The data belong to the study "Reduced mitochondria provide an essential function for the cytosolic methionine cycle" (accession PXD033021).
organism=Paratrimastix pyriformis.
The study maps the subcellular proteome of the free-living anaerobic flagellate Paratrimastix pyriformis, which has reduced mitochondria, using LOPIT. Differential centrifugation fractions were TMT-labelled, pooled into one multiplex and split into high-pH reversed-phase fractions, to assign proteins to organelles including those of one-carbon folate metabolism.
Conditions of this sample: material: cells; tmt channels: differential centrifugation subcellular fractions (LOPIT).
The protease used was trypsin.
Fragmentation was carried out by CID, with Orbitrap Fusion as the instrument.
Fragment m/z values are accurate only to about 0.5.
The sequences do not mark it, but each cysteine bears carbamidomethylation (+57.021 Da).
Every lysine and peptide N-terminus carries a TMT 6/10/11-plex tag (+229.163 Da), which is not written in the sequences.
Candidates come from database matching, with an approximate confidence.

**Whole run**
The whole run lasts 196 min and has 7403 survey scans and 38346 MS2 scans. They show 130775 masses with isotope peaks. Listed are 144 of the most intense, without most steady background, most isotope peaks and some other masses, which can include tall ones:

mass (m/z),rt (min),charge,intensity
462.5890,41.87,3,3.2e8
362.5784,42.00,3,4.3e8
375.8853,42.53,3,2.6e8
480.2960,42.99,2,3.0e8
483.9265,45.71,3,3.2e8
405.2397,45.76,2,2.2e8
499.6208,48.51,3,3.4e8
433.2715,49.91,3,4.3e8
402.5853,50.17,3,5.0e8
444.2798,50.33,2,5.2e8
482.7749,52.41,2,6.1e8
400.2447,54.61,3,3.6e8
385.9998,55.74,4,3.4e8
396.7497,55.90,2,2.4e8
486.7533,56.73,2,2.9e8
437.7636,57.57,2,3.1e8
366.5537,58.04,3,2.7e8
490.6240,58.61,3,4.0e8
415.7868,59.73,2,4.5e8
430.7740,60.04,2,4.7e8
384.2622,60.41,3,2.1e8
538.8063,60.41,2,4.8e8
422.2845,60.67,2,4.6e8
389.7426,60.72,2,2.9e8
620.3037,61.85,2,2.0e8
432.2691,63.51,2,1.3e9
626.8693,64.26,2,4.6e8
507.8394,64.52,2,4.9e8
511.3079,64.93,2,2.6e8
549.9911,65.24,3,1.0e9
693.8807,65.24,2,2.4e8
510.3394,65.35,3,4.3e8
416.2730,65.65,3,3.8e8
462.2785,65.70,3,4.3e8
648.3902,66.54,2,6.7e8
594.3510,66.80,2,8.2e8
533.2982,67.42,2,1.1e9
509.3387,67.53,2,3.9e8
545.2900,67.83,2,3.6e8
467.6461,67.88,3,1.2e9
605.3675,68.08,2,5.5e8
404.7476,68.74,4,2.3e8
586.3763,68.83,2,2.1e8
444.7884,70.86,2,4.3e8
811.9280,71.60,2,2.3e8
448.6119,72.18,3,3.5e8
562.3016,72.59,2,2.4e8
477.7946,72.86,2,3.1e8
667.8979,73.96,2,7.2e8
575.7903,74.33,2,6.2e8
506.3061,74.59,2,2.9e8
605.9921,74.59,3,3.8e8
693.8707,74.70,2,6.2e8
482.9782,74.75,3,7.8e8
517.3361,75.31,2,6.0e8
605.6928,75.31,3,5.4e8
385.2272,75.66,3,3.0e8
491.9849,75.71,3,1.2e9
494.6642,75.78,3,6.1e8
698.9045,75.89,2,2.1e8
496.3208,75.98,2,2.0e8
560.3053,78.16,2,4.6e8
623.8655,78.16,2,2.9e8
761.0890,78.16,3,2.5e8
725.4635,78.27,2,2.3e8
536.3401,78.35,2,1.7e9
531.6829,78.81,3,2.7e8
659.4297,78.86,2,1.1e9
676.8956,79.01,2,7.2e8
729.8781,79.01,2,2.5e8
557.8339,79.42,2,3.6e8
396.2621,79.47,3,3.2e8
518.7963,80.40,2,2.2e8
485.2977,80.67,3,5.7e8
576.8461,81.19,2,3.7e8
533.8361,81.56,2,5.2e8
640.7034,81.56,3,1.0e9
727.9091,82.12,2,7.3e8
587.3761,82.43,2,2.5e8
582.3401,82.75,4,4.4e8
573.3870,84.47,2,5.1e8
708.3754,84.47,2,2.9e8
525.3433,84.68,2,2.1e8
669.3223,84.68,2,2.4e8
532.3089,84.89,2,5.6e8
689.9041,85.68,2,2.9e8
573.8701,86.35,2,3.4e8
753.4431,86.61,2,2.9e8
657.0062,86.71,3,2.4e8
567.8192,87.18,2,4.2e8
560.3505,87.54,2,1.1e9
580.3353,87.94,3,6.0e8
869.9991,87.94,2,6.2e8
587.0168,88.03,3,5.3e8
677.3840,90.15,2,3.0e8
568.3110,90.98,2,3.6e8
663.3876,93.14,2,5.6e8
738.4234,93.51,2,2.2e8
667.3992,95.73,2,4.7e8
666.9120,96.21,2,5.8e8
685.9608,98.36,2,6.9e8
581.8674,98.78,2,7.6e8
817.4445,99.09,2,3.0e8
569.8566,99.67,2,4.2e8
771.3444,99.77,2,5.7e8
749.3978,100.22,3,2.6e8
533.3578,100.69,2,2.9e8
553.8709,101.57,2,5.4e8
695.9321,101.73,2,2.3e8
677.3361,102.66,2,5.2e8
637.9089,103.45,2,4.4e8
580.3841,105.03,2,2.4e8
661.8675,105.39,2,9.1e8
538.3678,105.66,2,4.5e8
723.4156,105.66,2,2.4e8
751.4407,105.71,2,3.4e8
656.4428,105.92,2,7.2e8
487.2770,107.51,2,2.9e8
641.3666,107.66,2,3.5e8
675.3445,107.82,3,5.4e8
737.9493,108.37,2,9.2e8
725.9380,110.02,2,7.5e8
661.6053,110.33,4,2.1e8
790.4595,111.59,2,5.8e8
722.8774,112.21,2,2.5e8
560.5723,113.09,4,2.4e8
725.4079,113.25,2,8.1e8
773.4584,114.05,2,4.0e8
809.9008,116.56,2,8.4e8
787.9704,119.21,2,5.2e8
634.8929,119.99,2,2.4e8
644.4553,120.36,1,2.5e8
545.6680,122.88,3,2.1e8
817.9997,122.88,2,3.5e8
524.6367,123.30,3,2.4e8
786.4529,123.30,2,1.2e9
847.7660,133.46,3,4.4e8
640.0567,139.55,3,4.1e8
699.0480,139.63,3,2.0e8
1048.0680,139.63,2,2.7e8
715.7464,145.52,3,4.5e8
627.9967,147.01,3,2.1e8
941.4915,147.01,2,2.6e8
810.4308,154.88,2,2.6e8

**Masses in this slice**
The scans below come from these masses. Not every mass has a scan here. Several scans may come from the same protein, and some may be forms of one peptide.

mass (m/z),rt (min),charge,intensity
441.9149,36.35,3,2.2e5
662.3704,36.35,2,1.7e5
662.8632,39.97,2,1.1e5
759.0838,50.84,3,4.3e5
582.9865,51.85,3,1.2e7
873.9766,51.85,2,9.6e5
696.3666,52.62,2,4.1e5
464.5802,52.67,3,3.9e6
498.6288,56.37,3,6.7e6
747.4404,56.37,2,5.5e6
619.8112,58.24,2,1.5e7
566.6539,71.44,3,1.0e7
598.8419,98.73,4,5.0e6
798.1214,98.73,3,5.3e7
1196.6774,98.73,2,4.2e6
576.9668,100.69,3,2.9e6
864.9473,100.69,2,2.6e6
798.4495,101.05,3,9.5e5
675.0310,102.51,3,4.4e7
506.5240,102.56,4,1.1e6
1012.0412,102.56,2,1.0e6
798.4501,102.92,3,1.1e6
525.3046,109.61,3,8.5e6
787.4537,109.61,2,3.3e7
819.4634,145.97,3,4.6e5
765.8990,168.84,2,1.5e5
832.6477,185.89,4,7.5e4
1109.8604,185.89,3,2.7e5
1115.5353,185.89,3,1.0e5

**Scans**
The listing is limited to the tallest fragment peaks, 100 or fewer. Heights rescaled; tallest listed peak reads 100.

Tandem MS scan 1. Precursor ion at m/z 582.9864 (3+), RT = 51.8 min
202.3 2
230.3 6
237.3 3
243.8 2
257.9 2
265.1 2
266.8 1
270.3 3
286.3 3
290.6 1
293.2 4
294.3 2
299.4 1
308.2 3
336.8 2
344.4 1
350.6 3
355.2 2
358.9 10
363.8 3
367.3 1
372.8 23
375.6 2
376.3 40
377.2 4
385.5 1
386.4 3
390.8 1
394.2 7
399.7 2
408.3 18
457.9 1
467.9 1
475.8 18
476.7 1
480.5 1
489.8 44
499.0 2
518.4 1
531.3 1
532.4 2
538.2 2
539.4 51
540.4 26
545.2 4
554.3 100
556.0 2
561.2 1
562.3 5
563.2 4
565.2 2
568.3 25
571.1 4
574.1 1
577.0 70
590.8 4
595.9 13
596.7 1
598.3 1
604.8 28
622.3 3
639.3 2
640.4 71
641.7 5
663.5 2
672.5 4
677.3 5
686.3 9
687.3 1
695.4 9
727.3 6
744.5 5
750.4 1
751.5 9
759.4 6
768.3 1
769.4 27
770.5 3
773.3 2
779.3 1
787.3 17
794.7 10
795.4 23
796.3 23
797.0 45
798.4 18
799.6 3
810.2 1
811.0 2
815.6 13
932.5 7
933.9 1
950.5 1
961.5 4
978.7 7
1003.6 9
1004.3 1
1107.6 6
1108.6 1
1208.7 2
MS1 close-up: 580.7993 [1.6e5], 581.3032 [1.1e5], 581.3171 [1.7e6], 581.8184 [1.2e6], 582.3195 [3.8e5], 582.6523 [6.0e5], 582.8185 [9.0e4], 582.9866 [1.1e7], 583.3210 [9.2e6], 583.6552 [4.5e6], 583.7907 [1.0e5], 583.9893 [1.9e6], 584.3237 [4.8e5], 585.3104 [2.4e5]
Proposed peptide: RQTEAYETYK
ID confidence: 99%
From: Cytosolic iron-sulfur protein assembly protein CIAO1 homolog (PAPYR_1294, A0ABQ8USK4)
Ions assigned: b7^2 = 554.3 | y3 = 640.4 | p-H2O^3 = 577.0 | y2 = 539.4 | b6^2 = 489.8 | y1 = 376.3 | b8^2 = 604.8 | y4 = 769.4 | b4^2 = 372.8 | b5^2 = 408.3 | b5-NH3 = 798.4 | b8-H2O^2 = 595.9 | b5 = 815.6 | b9^2 = 686.3 | y4-H2O = 751.5 | y6 = 1003.6 | b6 = 978.7 | y5 = 932.5 | b7 = 1107.6 | b4-NH3 = 727.3 | b4 = 744.5 | b6-NH3 = 961.5 | y1 M+1 = 377.2 | y2^2 = 270.3 | b1 = 386.4 | b5-NH3 M+1 = 799.6 | b3^2 = 308.2 | y4 M+1 = 770.5 | y3-H2O = 622.3 | b8 = 1208.7 | b7 M+1 = 1108.6

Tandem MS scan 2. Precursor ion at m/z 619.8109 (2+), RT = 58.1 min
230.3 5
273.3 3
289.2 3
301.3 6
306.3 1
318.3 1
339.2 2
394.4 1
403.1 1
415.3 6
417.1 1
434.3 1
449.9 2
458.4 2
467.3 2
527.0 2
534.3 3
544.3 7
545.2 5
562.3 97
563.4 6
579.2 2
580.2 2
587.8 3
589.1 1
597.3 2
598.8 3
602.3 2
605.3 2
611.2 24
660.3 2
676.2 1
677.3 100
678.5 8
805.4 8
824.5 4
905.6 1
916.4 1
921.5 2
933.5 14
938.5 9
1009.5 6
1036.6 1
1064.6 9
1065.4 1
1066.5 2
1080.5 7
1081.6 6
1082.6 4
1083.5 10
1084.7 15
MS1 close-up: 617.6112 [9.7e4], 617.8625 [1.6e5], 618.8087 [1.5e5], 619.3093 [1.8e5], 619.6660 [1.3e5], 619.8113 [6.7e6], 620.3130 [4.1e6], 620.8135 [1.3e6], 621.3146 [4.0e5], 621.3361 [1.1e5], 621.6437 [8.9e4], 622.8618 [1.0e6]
Proposed peptide: ANFDQQMR
ID confidence: 99%
From: Cytosolic iron-sulfur protein assembly protein CIAO1 homolog (PAPYR_1294, A0ABQ8USK4)
Ions assigned: y5 = 677.3 | y4 or b3 = 562.3 | b6 = 933.5 | b7 = 1064.6 | y7 = 938.5 | b5 = 805.4 | y5 M+1 = 678.5 | b2 = 415.3 | b1 = 301.3 | y6 = 824.5 | y2-NH3 = 289.2 | a1 = 273.3 | a3 = 534.3 | b7 M+1 = 1065.4

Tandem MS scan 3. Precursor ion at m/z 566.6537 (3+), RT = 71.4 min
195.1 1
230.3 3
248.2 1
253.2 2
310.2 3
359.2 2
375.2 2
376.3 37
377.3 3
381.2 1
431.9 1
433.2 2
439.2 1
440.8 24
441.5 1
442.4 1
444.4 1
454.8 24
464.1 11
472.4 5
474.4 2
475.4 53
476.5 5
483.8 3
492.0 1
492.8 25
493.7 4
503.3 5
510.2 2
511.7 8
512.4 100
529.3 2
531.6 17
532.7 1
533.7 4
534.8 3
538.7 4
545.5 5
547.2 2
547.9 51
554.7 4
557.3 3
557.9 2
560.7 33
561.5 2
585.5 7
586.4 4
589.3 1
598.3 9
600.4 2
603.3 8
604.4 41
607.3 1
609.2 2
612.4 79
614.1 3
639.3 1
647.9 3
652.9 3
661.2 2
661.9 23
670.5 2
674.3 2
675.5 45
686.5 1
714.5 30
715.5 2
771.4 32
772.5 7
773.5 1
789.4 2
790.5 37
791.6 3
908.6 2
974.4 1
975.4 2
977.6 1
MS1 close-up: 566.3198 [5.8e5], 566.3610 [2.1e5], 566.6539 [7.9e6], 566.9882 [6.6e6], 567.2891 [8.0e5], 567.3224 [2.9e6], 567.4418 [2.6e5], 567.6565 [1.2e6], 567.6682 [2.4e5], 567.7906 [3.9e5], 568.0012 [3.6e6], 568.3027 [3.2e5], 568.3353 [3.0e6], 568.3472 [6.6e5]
Proposed peptide: EILEGHDAEVK
ID confidence: 99%
From: Cytosolic iron-sulfur protein assembly protein CIAO1 homolog (PAPYR_1294, A0ABQ8USK4)
Ions assigned: b7^2 = 512.4 | b9^2 = 612.4 | y2 = 475.4 | b8^2 = 547.9 | y4 = 675.5 | y3 = 604.4 | y1 = 376.3 | y5 = 790.5 | p-H2O^3 = 560.7 | b5 = 771.4 | b4 = 714.5 | y7^2 = 492.8 | b6^2 = 454.8 | y6^2 = 464.1 | b9-H2O^2 = 603.3 | b3 = 585.5 | y2 M+1 = 476.5 | b2 = 472.4 | b7-H2O^2 = 503.3 | y5 M+1 = 791.6 | b10-H2O^2 = 652.9 | y7-H2O^2 = 483.8 | y9^2 = 614.1 | b1 = 359.2 | b4 M+1 = 715.5 | y10^2 = 670.5

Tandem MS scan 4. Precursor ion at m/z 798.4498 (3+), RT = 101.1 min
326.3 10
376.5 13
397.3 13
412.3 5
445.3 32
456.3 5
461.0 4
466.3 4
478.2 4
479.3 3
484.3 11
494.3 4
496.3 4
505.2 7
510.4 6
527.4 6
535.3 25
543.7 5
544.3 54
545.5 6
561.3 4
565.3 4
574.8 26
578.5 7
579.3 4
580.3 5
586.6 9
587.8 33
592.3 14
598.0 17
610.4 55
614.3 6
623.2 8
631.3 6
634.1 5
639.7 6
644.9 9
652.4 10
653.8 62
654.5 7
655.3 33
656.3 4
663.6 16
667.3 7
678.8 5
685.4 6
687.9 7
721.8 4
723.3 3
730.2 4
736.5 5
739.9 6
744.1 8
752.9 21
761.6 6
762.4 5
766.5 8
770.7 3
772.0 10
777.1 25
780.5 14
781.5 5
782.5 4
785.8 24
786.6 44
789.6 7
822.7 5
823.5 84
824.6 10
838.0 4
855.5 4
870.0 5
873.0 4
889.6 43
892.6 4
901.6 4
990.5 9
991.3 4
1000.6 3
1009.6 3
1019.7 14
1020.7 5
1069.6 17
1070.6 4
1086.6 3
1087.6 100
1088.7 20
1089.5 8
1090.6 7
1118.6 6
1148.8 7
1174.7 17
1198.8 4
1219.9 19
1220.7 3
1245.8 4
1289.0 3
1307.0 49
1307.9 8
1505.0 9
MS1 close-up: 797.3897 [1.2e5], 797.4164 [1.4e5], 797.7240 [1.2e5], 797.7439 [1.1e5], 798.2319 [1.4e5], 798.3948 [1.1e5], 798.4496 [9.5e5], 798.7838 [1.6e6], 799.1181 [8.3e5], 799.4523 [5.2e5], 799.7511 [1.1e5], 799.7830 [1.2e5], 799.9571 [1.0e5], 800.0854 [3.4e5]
Proposed peptide: LIAQPAPVEASPTPQ[+0.9840]ASEK
ID confidence: 98%
From: Cytosolic iron-sulfur protein assembly protein CIAO1 homolog (PAPYR_1294, A0ABQ8USK4)
Ions assigned: y8 = 1087.6 | b6 = 823.5 | b11^2 = 653.8 | b10^2 = 610.4 | y8^2 = 544.3 | b11 = 1307.0 | y6 = 889.6 | y9^2 = 587.8 | b4 = 655.3 | y6^2 = 445.3 | b9^2 = 574.8 | y13-H2O^2 = 777.1 | y13^2 = 785.8 | b13^2 = 752.9 | y8 M+1 = 1088.7 | b10 = 1219.9 | y8-H2O = 1069.6 | y9 = 1174.7 | y4 = 663.6 | y3 = 592.3 | b8 = 1019.7 | y1 = 376.5 | b6 M+1 = 824.6 | y7 = 990.5 | b13 = 1505.0 | y10^2 = 623.2 | b13-H2O^2 = 744.1 | b11 M+1 = 1307.9 | b9 = 1148.8 | b3 = 527.4 | b8 M+1 = 1020.7 | y10 = 1245.8 | b16^2 = 901.6 | b4 M+1 = 656.3

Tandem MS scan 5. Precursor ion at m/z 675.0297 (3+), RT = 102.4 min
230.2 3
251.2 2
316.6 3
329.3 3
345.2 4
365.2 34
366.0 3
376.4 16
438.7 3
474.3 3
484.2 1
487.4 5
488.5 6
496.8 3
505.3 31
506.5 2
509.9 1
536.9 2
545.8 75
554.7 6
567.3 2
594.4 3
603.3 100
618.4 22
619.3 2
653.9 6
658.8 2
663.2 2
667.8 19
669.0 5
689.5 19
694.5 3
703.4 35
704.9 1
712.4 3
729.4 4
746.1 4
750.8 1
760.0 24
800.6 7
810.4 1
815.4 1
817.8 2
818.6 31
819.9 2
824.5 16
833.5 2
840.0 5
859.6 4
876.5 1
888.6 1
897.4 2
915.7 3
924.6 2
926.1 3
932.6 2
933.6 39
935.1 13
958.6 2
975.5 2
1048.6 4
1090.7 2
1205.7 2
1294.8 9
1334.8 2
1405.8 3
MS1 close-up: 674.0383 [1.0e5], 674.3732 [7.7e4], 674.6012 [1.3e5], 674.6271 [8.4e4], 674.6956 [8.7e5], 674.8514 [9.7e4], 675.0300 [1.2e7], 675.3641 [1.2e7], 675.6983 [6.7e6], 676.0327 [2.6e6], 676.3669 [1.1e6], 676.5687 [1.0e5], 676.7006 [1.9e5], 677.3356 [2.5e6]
Proposed peptide: DRLDFVDDEALEK
ID confidence: 99%
From: Cytosolic iron-sulfur protein assembly protein CIAO1 homolog (PAPYR_1294, A0ABQ8USK4)
Ions assigned: b8^2 = 603.3 | b7^2 = 545.8 | y6 = 933.6 | b10^2 = 703.4 | b4^2 = 365.2 | y2 = 505.3 | y5 = 818.6 | b11^2 = 760.0 | y3 = 618.4 | b9^2 = 667.8 | y4 = 689.5 | y1 = 376.4 | b12^2 = 824.5 | y9 = 1294.8 | y5-H2O = 800.6 | y12^2 = 840.0 | y2-H2O = 487.4 | b5-NH3 = 859.6 | b4 = 729.4 | y7 = 1048.6 | b5^2 = 438.7 | b8-H2O^2 = 594.4 | b4-NH3 = 712.4 | b10 = 1405.8 | b10-H2O^2 = 694.5 | b2^2 = 251.2 | y3 M+1 = 619.3 | b9-H2O^2 = 658.8 | b7 = 1090.7 | b8 = 1205.7 | y2 M+1 = 506.5 | b9 = 1334.8

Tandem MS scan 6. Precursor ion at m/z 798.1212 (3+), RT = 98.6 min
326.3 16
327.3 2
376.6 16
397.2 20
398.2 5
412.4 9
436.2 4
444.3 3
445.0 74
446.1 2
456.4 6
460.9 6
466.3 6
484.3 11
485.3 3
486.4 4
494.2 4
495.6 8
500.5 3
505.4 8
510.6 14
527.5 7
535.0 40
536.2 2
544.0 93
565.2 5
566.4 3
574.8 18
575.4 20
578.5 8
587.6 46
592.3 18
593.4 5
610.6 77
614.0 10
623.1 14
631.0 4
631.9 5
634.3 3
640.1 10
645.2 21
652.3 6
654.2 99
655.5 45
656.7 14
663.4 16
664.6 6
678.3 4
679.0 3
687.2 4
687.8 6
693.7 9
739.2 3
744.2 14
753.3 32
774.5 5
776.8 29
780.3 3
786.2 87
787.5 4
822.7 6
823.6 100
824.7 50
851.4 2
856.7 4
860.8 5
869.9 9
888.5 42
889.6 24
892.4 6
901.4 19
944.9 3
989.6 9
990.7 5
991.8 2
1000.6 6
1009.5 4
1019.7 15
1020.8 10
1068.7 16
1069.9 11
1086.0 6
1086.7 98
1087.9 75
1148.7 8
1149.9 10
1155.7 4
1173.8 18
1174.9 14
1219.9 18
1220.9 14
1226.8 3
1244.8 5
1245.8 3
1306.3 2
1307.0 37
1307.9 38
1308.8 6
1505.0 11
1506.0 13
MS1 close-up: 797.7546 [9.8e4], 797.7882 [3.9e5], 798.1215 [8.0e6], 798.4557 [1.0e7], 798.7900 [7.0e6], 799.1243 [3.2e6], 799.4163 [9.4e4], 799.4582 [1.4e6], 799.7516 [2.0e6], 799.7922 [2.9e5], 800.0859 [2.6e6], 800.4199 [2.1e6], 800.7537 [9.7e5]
Relative to scan 4, the neutral mass is about 0.99 Da lighter. Shared peaks include that scan's b13^2, b16^2, y3, y4, y6^2, y8^2, y9^2 and y10^2.
Proposed peptide: LIAQPAPVEASPTPQASEK
ID confidence: 99%
From: Cytosolic iron-sulfur protein assembly protein CIAO1 homolog (PAPYR_1294, A0ABQ8USK4)
Ions assigned: b6 = 823.6 | b11^2 = 654.2 | y8 = 1086.7 | y8^2 = 544.0 | b10^2 = 610.6 | y8 M+1 = 1087.9 | y6^2 = 445.0 | b6 M+1 = 824.7 | y9^2 = 587.6 | b4 = 655.5 | y6 = 888.5 | b11 M+1 = 1307.9 | b11 = 1307.0 | b13^2 = 753.3 | y6 M+1 = 889.6 | b11-H2O^2 = 645.2 | b16^2 = 901.4 | y3 = 592.3 | b10 = 1219.9 | y9 = 1173.8 | y4 = 663.4 | y8-H2O = 1068.7 | b8 = 1019.7 | b4 M+1 = 656.7 | y9 M+1 = 1174.9 | b13-H2O^2 = 744.2 | b10 M+1 = 1220.9 | y10^2 = 623.1 | b13 = 1505.0 | y10-H2O^2 = 614.0 | b8 M+1 = 1020.8 | b12-H2O^2 = 693.7 | b6^2 = 412.4 | y7 = 989.6 | y15^2 = 869.9 | y9-H2O^2 = 578.5 | b9 = 1148.7 | y2 = 505.4 | b3 = 527.5 | b2 = 456.4 | y5-NH3 = 774.5 | y3 M+1 = 593.4 | y7 M+1 = 990.7 | y10 = 1244.8 | y10 M+1 = 1245.8

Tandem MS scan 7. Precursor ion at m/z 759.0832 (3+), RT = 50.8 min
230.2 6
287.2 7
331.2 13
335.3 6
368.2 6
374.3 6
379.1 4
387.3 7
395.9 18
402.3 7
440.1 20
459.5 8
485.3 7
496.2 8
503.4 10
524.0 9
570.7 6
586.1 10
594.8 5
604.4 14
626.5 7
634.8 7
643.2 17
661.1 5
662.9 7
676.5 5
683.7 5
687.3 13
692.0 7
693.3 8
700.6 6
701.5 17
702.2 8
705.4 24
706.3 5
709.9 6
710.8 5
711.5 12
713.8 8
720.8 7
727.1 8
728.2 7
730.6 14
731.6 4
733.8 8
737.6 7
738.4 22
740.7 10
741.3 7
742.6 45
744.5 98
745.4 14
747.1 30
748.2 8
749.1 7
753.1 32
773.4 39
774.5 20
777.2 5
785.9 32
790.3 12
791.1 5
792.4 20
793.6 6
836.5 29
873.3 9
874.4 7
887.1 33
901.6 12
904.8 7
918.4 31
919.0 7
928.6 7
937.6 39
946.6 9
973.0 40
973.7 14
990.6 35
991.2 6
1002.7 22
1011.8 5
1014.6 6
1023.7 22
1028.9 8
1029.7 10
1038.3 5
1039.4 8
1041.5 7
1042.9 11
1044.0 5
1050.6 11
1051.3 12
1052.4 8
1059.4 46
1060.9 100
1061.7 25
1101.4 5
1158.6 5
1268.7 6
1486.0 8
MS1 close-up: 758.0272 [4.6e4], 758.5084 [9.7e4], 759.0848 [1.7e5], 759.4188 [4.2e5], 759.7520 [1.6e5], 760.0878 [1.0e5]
Proposed peptide: TATTTSPTPAAQQPPRPAPR
ID confidence: 99%
From: Cytosolic iron-sulfur protein assembly protein CIAO1 homolog (PAPYR_1294, A0ABQ8USK4)
Ions assigned: y14^2 = 742.6 | y19^2 = 973.0 | y18^2 = 937.6 | b8 = 990.6 | y17^2 = 887.1 | p-H2O^3 = 753.1 | y15^2 = 785.9 | y8 or b16^2 = 918.4 | y16^2 = 836.5 | b5 = 705.4 | b18^2 = 1002.7 | b6 = 792.4 | y7^2 = 395.9 | y12^2 or y19-H2O^3 = 643.2 | b4 = 604.4 | b5-H2O = 687.3 | b1 = 331.2 | y7 = 790.3 | y8-NH3 = 901.6 | b19^2 = 1051.3 | b3 = 503.4 | y9^2 = 524.0 | b3-H2O = 485.3 | b2 = 402.3 | b6 M+1 = 793.6 | a2 = 374.3 | b5 M+1 = 706.3 | y11^2 = 594.8 | b10 = 1158.6

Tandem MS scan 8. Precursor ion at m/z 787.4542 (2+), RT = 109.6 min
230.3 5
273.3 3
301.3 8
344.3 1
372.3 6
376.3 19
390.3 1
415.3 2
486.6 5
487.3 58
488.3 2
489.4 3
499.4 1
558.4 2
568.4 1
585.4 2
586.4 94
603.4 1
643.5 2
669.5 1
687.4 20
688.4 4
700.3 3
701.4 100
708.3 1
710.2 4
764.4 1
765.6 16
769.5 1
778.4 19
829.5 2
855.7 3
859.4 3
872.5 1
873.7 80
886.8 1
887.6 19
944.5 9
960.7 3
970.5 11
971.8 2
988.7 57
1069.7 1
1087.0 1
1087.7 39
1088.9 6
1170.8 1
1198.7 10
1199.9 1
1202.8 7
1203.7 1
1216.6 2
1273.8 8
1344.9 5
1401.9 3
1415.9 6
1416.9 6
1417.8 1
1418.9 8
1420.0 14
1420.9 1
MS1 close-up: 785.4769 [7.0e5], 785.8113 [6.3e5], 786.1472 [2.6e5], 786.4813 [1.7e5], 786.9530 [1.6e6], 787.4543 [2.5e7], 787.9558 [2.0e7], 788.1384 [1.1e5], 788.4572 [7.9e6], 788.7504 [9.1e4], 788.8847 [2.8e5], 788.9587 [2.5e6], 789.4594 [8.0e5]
Proposed peptide: AADVDWTPLK
ID confidence: 99%
From: Cytosolic iron-sulfur protein assembly protein CIAO1 homolog (PAPYR_1294, A0ABQ8USK4)
Ions assigned: b5 = 701.4 | b4 or y3 = 586.4 | y5 = 873.7 | b3 = 487.3 | y6 = 988.7 | y7 = 1087.7 | y4 = 687.4 | b6 = 887.6 | p-H2O^2 = 778.4 | y1 = 376.3 | b7-H2O = 970.5 | b9 = 1198.7 | y9 = 1273.8 | b1 = 301.3 | y8 = 1202.8 | y7 M+1 = 1088.9 | b2 = 372.3 | y4 M+1 = 688.4 | a7 = 960.7 | y5-H2O = 855.7 | a1 = 273.3 | y2 = 489.4 | b3 M+1 = 488.3 | a2 = 344.3 | y8 M+1 = 1203.7 | b9 M+1 = 1199.9

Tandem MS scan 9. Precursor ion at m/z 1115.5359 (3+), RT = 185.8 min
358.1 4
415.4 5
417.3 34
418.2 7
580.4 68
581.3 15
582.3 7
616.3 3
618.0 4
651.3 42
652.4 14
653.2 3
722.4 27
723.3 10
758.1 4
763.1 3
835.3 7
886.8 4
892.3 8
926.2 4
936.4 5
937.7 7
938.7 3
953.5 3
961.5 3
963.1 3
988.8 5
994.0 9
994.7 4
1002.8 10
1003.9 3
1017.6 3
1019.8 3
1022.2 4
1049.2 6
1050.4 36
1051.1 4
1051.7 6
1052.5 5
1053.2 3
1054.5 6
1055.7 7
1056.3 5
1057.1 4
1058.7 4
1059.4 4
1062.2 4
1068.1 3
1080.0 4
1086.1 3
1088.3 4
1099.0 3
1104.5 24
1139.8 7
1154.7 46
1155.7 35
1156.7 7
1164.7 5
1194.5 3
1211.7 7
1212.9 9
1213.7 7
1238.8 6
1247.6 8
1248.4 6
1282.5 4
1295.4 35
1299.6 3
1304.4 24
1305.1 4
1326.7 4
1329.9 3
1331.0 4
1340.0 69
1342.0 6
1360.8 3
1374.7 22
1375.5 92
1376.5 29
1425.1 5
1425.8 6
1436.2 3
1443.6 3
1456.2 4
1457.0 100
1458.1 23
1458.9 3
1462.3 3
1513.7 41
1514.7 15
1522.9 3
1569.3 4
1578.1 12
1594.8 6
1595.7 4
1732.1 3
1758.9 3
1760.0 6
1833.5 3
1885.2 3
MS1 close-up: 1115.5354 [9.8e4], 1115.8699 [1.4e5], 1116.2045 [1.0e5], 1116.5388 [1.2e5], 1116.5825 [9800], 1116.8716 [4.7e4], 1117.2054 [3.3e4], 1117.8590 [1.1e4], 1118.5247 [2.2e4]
Proposed peptide: QEEFEYVPYVEEM[+15.9949]TLCDTLAAYLER picked at isotope +1
ID confidence: 90%
From: Cytosolic iron-sulfur protein assembly protein CIAO1 homolog (PAPYR_1294, A0ABQ8USK4)
Ions assigned: y4 = 580.4 | b7 = 1154.7 | y5 = 651.3 | b10 = 1513.7 | b7 M+1 = 1155.7 | y3 = 417.3 | y6 = 722.4 | y4 M+1 = 581.3 | b10 M+1 = 1514.7 | y5 M+1 = 652.4 | y6 M+1 = 723.3 | b6 = 1055.7 | y10 = 1211.7 | y3 M+1 = 418.2 | y12 = 1425.8 | y9 = 1051.7 | b3 = 616.3 | y10-NH3 = 1194.5

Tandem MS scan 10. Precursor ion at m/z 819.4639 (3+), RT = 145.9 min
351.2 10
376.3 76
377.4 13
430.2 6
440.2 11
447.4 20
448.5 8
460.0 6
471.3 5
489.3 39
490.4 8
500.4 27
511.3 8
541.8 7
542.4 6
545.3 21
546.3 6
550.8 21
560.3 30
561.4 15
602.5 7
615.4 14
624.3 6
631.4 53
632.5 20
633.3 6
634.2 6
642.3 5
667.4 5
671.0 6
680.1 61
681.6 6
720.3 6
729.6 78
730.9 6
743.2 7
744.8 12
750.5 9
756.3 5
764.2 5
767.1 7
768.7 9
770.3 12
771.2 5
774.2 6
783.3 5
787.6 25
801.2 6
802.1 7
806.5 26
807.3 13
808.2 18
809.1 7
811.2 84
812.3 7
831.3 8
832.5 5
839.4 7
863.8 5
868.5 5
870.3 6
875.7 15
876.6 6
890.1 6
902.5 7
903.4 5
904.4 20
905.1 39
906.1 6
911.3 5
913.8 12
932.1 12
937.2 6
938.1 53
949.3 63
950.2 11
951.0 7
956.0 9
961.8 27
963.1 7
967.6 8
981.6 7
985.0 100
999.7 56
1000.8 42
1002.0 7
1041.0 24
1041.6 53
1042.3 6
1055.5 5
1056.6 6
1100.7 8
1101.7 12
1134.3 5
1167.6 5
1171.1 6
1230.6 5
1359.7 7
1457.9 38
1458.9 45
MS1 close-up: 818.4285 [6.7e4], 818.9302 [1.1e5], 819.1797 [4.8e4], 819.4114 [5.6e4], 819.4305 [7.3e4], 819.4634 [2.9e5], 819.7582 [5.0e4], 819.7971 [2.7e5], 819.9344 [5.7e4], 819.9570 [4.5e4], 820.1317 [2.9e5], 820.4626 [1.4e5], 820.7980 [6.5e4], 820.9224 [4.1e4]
Proposed peptide: SLDPPM[+15.9949]TLEEVPASIAALK
ID confidence: 99%
From: Cytosolic iron-sulfur protein assembly protein CIAO1 homolog (PAPYR_1294, A0ABQ8USK4)
Ions assigned: b17^2 = 985.0 | b11^2 = 729.6 | y1 = 376.3 | b16^2 = 949.3 | b10^2 = 680.1 | y8 = 999.7 | y4 = 631.4 | y8 M+1 = 1000.8 | y2 = 489.3 | y3 = 560.3 | y8^2 = 500.4 | b18^2 = 1041.0 | b3 = 545.3 | b8^2 = 550.8 | b15-H2O^2 = 904.4 | y4 M+1 = 632.5 | b9^2 = 615.4 | y1 M+1 = 377.4 | b15^2 = 913.8 | y2 M+1 = 490.4 | b8 = 1100.7 | y8-H2O = 981.6 | b2 = 430.2 | b4-H2O = 624.3 | b3 M+1 = 546.3 | y2-H2O = 471.3 | b6-H2O = 868.5 | b4 = 642.3

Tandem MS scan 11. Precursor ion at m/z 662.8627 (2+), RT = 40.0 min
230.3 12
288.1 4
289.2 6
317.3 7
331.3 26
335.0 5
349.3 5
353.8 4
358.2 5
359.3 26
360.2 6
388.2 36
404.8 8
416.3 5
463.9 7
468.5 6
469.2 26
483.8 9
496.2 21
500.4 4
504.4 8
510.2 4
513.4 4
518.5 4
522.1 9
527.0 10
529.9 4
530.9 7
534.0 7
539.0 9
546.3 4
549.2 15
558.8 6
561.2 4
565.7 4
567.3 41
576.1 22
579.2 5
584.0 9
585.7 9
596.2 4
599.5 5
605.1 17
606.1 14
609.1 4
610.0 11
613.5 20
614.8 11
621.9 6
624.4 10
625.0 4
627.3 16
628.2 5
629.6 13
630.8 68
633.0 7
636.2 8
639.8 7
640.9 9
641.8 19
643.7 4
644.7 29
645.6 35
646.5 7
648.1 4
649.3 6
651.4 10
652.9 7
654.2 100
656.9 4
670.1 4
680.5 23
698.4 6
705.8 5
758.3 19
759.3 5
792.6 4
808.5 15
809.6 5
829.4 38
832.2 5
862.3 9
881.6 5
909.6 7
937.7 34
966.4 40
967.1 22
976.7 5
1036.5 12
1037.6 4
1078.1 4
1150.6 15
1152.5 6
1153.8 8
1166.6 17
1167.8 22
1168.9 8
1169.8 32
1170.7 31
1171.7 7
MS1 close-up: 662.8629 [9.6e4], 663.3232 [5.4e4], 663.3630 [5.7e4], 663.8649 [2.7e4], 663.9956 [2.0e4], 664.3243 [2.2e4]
Proposed peptide: Q[+0.9840]HALQEVNR
ID confidence: 99%
From: Cytosolic iron-sulfur protein assembly protein CIAO1 homolog (PAPYR_1294, A0ABQ8USK4)
Ions assigned: p-H2O^2 = 654.2 | b3 = 567.3 | y8 = 966.4 | y7 = 829.4 | y3 = 388.2 | y5 = 645.6 | b6 = 937.7 | a1 = 331.3 | b1 = 359.3 | b4 = 680.5 | b2 = 496.2 | y6 = 758.3 | y5-H2O = 627.3 | b5 = 808.5 | b8 = 1150.6 | b3-H2O = 549.2 | b7 = 1036.5 | y8^2 = 483.8 | y5 M+1 = 646.5 | b1 M+1 = 360.2 | y2 = 289.2 | y6 M+1 = 759.3 | b5 M+1 = 809.6 | b7 M+1 = 1037.6

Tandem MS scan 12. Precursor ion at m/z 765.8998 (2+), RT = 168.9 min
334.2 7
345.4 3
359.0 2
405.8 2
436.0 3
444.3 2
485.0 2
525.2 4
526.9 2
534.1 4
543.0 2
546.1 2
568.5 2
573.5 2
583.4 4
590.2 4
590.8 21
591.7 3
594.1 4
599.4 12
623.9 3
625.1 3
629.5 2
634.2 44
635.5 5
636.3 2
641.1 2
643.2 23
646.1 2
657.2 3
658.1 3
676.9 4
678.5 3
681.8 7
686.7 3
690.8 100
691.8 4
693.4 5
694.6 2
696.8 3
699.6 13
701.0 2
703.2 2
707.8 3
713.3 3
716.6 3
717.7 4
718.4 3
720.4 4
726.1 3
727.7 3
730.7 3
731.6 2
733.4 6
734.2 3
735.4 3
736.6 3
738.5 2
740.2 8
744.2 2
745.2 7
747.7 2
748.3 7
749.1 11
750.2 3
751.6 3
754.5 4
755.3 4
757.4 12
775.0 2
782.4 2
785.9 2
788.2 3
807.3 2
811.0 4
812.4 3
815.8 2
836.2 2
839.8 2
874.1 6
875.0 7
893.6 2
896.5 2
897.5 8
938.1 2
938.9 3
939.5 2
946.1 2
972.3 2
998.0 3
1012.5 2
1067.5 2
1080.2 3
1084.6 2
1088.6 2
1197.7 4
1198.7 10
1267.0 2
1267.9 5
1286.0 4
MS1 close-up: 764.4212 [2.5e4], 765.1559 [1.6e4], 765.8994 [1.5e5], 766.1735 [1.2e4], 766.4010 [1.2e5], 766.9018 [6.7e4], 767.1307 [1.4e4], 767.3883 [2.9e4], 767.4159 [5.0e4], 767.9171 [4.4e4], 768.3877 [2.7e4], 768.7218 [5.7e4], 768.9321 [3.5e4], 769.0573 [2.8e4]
Proposed peptide: DVFTGFTSLSLD
ID confidence: 90%
From: Cytosolic iron-sulfur protein assembly protein CIAO1 homolog (PAPYR_1294, A0ABQ8USK4)
Ions assigned: b5 = 749.1 | y5 = 534.1 | b5 M+1 = 750.2 | b2 = 444.3 | y7 = 782.4

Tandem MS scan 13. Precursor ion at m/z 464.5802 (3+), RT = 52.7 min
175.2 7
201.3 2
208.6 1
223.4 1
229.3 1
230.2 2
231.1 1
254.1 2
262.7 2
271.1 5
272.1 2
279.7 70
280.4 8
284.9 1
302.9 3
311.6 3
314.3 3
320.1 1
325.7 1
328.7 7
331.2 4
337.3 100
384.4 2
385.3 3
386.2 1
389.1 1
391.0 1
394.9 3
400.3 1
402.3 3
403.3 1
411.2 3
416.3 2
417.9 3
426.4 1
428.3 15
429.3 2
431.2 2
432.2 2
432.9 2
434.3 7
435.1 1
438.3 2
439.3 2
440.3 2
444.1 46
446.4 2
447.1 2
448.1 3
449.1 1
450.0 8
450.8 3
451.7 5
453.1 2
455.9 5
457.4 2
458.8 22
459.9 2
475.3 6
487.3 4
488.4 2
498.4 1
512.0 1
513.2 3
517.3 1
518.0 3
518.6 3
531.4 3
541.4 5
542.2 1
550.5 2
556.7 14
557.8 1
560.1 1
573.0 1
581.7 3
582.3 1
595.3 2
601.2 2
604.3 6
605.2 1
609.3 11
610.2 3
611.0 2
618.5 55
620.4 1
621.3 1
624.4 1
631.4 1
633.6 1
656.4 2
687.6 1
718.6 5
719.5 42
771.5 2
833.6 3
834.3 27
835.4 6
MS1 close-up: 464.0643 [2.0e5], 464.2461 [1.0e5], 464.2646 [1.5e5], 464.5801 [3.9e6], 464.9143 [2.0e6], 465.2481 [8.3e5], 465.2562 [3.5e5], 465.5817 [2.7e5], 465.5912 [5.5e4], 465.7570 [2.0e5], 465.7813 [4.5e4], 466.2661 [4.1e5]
Proposed peptide: TLCDDLNRR
ID confidence: 99%
From: Cytosolic iron-sulfur protein assembly protein CIAO1 homolog (PAPYR_1294, A0ABQ8USK4)
Ions assigned: y5^2 = 337.3 | y4^2 = 279.7 | b4 = 719.5 | b5 = 834.3 | p-H2O^3 = 458.8 | y3-NH3 = 428.3 | b8^2 = 609.3 | y1 = 175.2 | b3 = 604.3 | b5 M+1 = 835.4 | y6^2 = 394.9 | y3-NH3 M+1 = 429.3 | b3 M+1 = 605.2

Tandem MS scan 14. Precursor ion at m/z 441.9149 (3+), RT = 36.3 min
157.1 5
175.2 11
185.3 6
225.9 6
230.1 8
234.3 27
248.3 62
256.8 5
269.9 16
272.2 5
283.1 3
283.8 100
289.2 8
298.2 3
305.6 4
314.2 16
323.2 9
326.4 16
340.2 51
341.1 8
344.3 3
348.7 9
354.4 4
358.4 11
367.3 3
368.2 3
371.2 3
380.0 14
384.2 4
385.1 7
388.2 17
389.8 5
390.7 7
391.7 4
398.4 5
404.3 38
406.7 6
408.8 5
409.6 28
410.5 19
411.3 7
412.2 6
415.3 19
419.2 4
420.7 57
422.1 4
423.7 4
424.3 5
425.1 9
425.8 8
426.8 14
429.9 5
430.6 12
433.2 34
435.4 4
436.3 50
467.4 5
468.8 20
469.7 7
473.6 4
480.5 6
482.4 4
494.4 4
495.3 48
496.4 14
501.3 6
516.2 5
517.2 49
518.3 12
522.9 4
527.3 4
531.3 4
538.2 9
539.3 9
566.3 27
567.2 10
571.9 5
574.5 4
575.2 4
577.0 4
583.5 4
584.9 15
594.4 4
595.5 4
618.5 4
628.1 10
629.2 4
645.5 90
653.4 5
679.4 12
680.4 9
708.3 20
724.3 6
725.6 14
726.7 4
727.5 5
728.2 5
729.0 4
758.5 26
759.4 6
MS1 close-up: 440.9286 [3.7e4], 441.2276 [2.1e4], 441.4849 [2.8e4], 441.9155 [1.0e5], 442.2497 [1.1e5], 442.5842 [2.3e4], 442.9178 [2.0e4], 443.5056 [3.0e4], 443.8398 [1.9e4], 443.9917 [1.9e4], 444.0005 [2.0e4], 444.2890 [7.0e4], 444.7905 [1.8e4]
Compared with scan 11, the neutral mass is about 0.99 Da lighter. Recurring here: scan 11's y2, y3, y5 and y6.
Proposed peptide: QHALQEVNR
ID confidence: 99%
From: Cytosolic iron-sulfur protein assembly protein CIAO1 homolog (PAPYR_1294, A0ABQ8USK4)
Ions assigned: b3^2 = 283.8 | y5 = 645.5 | b2^2 = 248.3 | b4^2 = 340.2 | p-H2O^3 = 436.3 | y4 = 517.2 | b2 = 495.3 | b5^2 = 404.3 | b3 = 566.3 | y6 = 758.5 | b6^2 = 468.8 | y7^2 = 415.3 | y3 = 388.2 | b2 M+1 = 496.4 | y6^2 = 380.0 | b4 = 679.4 | y1 = 175.2 | b3 M+1 = 567.2 | y5^2 or y8^3 = 323.2 | y2 = 289.2 | y6 M+1 = 759.4

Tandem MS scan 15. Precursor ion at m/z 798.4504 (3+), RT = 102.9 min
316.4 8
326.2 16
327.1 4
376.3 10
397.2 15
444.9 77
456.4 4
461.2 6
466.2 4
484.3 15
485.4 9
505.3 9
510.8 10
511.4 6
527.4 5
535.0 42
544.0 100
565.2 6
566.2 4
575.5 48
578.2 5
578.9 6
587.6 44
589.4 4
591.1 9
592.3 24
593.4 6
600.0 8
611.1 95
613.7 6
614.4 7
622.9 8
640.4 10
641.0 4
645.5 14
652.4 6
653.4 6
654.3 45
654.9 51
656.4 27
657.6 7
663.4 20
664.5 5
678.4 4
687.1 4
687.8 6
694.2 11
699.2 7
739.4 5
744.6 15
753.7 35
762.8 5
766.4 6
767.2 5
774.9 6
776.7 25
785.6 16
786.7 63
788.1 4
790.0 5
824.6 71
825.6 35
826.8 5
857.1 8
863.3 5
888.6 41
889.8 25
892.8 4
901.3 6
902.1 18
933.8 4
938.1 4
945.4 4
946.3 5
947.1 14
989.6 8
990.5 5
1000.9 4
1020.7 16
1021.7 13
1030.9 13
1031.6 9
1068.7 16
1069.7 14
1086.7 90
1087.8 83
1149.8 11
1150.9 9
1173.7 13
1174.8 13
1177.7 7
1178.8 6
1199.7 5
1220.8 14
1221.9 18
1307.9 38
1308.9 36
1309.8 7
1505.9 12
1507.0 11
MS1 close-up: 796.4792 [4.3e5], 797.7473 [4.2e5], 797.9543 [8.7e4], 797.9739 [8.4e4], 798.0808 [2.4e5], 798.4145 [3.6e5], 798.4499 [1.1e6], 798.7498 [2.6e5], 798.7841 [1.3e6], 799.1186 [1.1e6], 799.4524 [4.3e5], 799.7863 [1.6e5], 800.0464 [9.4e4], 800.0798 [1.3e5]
Same precursor as scan 4, but 2 min later. A modification may sit on another residue here, which would move the fragments between the two sites. Recurring here: that scan's y1, y3, y4, y6^2, y8^2, y9^2, y10^2 and y13^2.
Proposed peptide: LIAQ[+0.9840]PAPVEASPTPQASEK
ID confidence: 98%
From: Cytosolic iron-sulfur protein assembly protein CIAO1 homolog (PAPYR_1294, A0ABQ8USK4)
Ions assigned: y8^2 = 544.0 | b10^2 = 611.1 | y8 = 1086.7 | y6^2 = 444.9 | b6 = 824.6 | b9^2 = 575.5 | b11^2 = 654.3 | y9^2 = 587.6 | y6 = 888.6 | b11 = 1307.9 | b11 M+1 = 1308.9 | b13^2 = 753.7 | b6 M+1 = 825.6 | b4 = 656.4 | y3 = 592.3 | y4 = 663.4 | b8 = 1020.7 | y13^2 = 785.6 | y8-H2O = 1068.7 | b13-H2O^2 = 744.6 | b11-H2O^2 or y4-H2O = 645.5 | b10 = 1220.8 | b8 M+1 = 1021.7 | y9 = 1173.7 | b13 = 1505.9 | b9 = 1149.8 | b12-H2O^2 = 694.2 | b13 M+1 = 1507.0 | y1 = 376.3 | b9 M+1 = 1150.9 | y2 = 505.3 | y7 = 989.6 | y10^2 = 622.9 | b15-H2O^2 = 857.1 | b4 M+1 = 657.6 | y3 M+1 = 593.4 | y7 M+1 = 990.5 | y4 M+1 = 664.5 | b3 = 527.4 | b2 = 456.4

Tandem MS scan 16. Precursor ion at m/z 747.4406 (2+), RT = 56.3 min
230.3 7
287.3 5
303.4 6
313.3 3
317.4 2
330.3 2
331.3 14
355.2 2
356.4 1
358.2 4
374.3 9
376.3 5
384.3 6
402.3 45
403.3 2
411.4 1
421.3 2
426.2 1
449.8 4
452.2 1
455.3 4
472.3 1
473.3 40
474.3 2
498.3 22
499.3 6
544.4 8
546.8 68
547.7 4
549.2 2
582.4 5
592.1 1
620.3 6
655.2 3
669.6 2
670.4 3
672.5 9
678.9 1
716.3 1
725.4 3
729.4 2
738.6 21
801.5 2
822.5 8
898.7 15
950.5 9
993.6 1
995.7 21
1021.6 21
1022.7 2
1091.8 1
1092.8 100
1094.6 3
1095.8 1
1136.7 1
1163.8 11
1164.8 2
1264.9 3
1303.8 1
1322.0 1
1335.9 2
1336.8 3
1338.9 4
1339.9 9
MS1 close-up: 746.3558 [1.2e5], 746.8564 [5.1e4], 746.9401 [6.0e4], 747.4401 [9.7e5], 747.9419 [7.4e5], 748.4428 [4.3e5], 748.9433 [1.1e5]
Proposed peptide: TAPPPEQAPK
ID confidence: 99%
From: Cytosolic iron-sulfur protein assembly protein CIAO1 homolog (PAPYR_1294, A0ABQ8USK4)
Ions assigned: y8 = 1092.8 | y8^2 = 546.8 | b2 = 402.3 | y2 = 473.3 | y7^2 = 498.3 | y7 = 995.7 | p-H2O^2 = 738.6 | b8 = 1021.6 | y6 = 898.7 | b1 = 331.3 | y9 = 1163.8 | a2 = 374.3 | y4 = 672.5 | b7 = 950.5 | y3 = 544.4 | b6 = 822.5 | b2-H2O = 384.3 | a1 = 303.4 | y1 = 376.3 | y9^2 = 582.4 | y6^2 = 449.8 | y1-H2O = 358.2 | y2-H2O = 455.3 | y2 M+1 = 474.3 | b2 M+1 = 403.3 | y9 M+1 = 1164.8 | b8 M+1 = 1022.7

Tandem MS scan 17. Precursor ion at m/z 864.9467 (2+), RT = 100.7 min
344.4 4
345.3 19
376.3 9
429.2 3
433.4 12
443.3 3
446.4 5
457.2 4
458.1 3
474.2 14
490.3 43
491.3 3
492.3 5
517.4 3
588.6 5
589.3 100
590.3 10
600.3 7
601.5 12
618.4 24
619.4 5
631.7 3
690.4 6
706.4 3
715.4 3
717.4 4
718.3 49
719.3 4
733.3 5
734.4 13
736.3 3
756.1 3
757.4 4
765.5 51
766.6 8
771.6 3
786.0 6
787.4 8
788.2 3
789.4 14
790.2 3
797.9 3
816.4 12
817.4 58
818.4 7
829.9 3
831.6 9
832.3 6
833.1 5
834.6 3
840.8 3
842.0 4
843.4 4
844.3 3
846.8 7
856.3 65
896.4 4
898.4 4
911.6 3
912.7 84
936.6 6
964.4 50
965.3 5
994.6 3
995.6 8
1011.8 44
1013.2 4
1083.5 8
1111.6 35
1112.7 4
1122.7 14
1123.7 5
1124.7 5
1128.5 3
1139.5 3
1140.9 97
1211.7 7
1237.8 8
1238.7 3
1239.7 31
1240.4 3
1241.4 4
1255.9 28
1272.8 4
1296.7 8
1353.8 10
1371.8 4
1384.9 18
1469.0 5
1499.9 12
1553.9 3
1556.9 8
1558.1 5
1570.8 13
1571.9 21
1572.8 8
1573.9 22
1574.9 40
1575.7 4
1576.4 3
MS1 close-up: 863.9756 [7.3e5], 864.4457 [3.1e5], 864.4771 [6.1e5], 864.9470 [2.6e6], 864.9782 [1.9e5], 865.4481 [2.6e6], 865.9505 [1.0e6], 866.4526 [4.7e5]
Proposed peptide: DEDEVFFQGGK
ID confidence: 99%
From: Cytosolic iron-sulfur protein assembly protein CIAO1 homolog (PAPYR_1294, A0ABQ8USK4)
Ions assigned: b3 = 589.3 | y8 = 1140.9 | y6 = 912.7 | p-H2O^2 = 856.3 | b5 = 817.4 | y5 = 765.5 | b6 = 964.4 | b4 = 718.3 | y7 = 1011.8 | y3 = 490.3 | b7 = 1111.6 | b8 = 1239.7 | y9 = 1255.9 | y4 = 618.4 | b1 = 345.3 | y10 = 1384.9 | y8-H2O = 1122.7 | b2 = 474.2 | a5 = 789.4 | y4-NH3 = 601.5 | y2 = 433.4 | b3 M+1 = 590.3 | b10 = 1353.8 | y1 = 376.3 | b9 = 1296.7 | a7 = 1083.5 | y5 M+1 = 766.6 | y9-H2O = 1237.8 | y4-H2O = 600.3 | b5 M+1 = 818.4 | a4 = 690.4 | a2 = 446.4 | b6 M+1 = 965.3 | y4 M+1 = 619.4 | b7 M+1 = 1112.7 | b4 M+1 = 719.3 | y3 M+1 = 491.3 | y7-NH3 = 994.6

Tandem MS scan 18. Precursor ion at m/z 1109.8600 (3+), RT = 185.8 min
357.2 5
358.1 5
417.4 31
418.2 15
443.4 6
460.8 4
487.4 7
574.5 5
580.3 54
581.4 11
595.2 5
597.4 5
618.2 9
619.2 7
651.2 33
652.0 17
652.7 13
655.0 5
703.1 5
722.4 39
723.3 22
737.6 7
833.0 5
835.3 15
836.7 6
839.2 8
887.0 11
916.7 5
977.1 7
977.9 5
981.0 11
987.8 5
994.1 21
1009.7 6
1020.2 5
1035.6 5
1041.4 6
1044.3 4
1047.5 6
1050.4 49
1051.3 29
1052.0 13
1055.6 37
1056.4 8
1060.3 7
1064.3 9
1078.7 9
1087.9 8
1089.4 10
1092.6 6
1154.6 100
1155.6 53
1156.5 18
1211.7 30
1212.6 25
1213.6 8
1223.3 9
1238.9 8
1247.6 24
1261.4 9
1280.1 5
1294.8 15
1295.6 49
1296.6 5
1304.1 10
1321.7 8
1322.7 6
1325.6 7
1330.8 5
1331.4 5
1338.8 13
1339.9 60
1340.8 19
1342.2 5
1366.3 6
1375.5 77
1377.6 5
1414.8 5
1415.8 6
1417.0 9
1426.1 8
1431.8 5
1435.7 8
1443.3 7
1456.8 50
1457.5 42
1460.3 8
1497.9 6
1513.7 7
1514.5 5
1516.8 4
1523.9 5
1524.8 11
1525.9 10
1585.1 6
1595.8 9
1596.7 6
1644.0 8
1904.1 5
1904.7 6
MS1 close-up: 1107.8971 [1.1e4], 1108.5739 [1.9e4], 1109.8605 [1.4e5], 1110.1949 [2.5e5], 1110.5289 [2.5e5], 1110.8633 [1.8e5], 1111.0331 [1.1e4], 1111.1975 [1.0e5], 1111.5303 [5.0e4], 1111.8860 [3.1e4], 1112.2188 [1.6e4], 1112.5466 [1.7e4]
Proposed peptide: QEEFEYVPYVEEMTLCDTLAAYLER
ID confidence: 99%
From: Cytosolic iron-sulfur protein assembly protein CIAO1 homolog (PAPYR_1294, A0ABQ8USK4)
Ions assigned: b7 = 1154.6 | y4 = 580.3 | b7 M+1 = 1155.6 | b15-H2O^2 = 1050.4 | y6 = 722.4 | b6 = 1055.6 | y5 = 651.2 | y3 = 417.4 | y10 = 1211.7 | y10 M+1 = 1212.6 | y6 M+1 = 723.3 | y5 M+1 = 652.0 | b19-H2O^2 = 1294.8 | y7 or y14-NH3^2 = 835.3 | y4 M+1 = 581.4 | b19^2 = 1304.1 | y18-H2O^2 = 1078.7 | y18^2 = 1087.9 | b6 M+1 = 1056.4 | b2 = 487.4 | b10 = 1513.7 | b1 = 358.1 | b9 = 1414.8

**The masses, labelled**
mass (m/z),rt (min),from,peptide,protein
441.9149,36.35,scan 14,QHALQEVNR,Cytosolic iron-sulfur protein assembly protein CIAO1 homolog (A0ABQ8USK4)
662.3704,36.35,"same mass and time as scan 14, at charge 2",QHALQEVNR,Cytosolic iron-sulfur protein assembly protein CIAO1 homolog (A0ABQ8USK4)
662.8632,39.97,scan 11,Q[+0.9840]HALQEVNR,Cytosolic iron-sulfur protein assembly protein CIAO1 homolog (A0ABQ8USK4)
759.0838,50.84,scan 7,TATTTSPTPAAQQPPRPAPR,Cytosolic iron-sulfur protein assembly protein CIAO1 homolog (A0ABQ8USK4)
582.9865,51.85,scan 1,RQTEAYETYK,Cytosolic iron-sulfur protein assembly protein CIAO1 homolog (A0ABQ8USK4)
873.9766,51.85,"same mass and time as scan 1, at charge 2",RQTEAYETYK,Cytosolic iron-sulfur protein assembly protein CIAO1 homolog (A0ABQ8USK4)
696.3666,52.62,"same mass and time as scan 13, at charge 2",TLCDDLNRR,Cytosolic iron-sulfur protein assembly protein CIAO1 homolog (A0ABQ8USK4)
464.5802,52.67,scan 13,TLCDDLNRR,Cytosolic iron-sulfur protein assembly protein CIAO1 homolog (A0ABQ8USK4)
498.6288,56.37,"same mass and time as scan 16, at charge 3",TAPPPEQAPK,Cytosolic iron-sulfur protein assembly protein CIAO1 homolog (A0ABQ8USK4)
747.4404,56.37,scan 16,TAPPPEQAPK,Cytosolic iron-sulfur protein assembly protein CIAO1 homolog (A0ABQ8USK4)
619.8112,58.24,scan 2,ANFDQQMR,Cytosolic iron-sulfur protein assembly protein CIAO1 homolog (A0ABQ8USK4)
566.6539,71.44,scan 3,EILEGHDAEVK,Cytosolic iron-sulfur protein assembly protein CIAO1 homolog (A0ABQ8USK4)
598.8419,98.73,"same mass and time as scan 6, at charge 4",LIAQPAPVEASPTPQASEK,Cytosolic iron-sulfur protein assembly protein CIAO1 homolog (A0ABQ8USK4)
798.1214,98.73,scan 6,LIAQPAPVEASPTPQASEK,Cytosolic iron-sulfur protein assembly protein CIAO1 homolog (A0ABQ8USK4)
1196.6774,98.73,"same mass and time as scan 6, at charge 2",LIAQPAPVEASPTPQASEK,Cytosolic iron-sulfur protein assembly protein CIAO1 homolog (A0ABQ8USK4)
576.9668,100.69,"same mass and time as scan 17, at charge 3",DEDEVFFQGGK,Cytosolic iron-sulfur protein assembly protein CIAO1 homolog (A0ABQ8USK4)
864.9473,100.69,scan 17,DEDEVFFQGGK,Cytosolic iron-sulfur protein assembly protein CIAO1 homolog (A0ABQ8USK4)
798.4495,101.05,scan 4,LIAQPAPVEASPTPQ[+0.9840]ASEK,Cytosolic iron-sulfur protein assembly protein CIAO1 homolog (A0ABQ8USK4)
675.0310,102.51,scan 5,DRLDFVDDEALEK,Cytosolic iron-sulfur protein assembly protein CIAO1 homolog (A0ABQ8USK4)
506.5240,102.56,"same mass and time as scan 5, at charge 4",DRLDFVDDEALEK,Cytosolic iron-sulfur protein assembly protein CIAO1 homolog (A0ABQ8USK4)
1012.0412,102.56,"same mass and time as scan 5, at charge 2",DRLDFVDDEALEK,Cytosolic iron-sulfur protein assembly protein CIAO1 homolog (A0ABQ8USK4)
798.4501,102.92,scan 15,LIAQ[+0.9840]PAPVEASPTPQASEK,Cytosolic iron-sulfur protein assembly protein CIAO1 homolog (A0ABQ8USK4)
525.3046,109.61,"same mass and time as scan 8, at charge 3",AADVDWTPLK,Cytosolic iron-sulfur protein assembly protein CIAO1 homolog (A0ABQ8USK4)
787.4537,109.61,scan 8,AADVDWTPLK,Cytosolic iron-sulfur protein assembly protein CIAO1 homolog (A0ABQ8USK4)
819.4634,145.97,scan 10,SLDPPM[+15.9949]TLEEVPASIAALK,Cytosolic iron-sulfur protein assembly protein CIAO1 homolog (A0ABQ8USK4)
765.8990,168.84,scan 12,DVFTGFTSLSLD,Cytosolic iron-sulfur protein assembly protein CIAO1 homolog (A0ABQ8USK4)
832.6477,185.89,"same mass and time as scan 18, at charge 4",QEEFEYVPYVEEMTLCDTLAAYLER,Cytosolic iron-sulfur protein assembly protein CIAO1 homolog (A0ABQ8USK4)
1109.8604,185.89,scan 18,QEEFEYVPYVEEMTLCDTLAAYLER,Cytosolic iron-sulfur protein assembly protein CIAO1 homolog (A0ABQ8USK4)
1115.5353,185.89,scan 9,QEEFEYVPYVEEM[+15.9949]TLCDTLAAYLER picked at isotope +1,Cytosolic iron-sulfur protein assembly protein CIAO1 homolog (A0ABQ8USK4)

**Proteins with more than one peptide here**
- Scans 1, 2, 3, 4, 5, 6, 7, 8, 9, 10, 11, 12, 13, 14, 15, 16, 17 and 18: 14 peptides of Cytosolic iron-sulfur protein assembly protein CIAO1 homolog (PAPYR_1294, A0ABQ8USK4). These scans cover residues 20-30, 416-423, 463-471, 516-528, 640-648, 654-663, 704-747, 767-777, 803-830, 838-847, 860-879 and 886-895 of its 948 residues.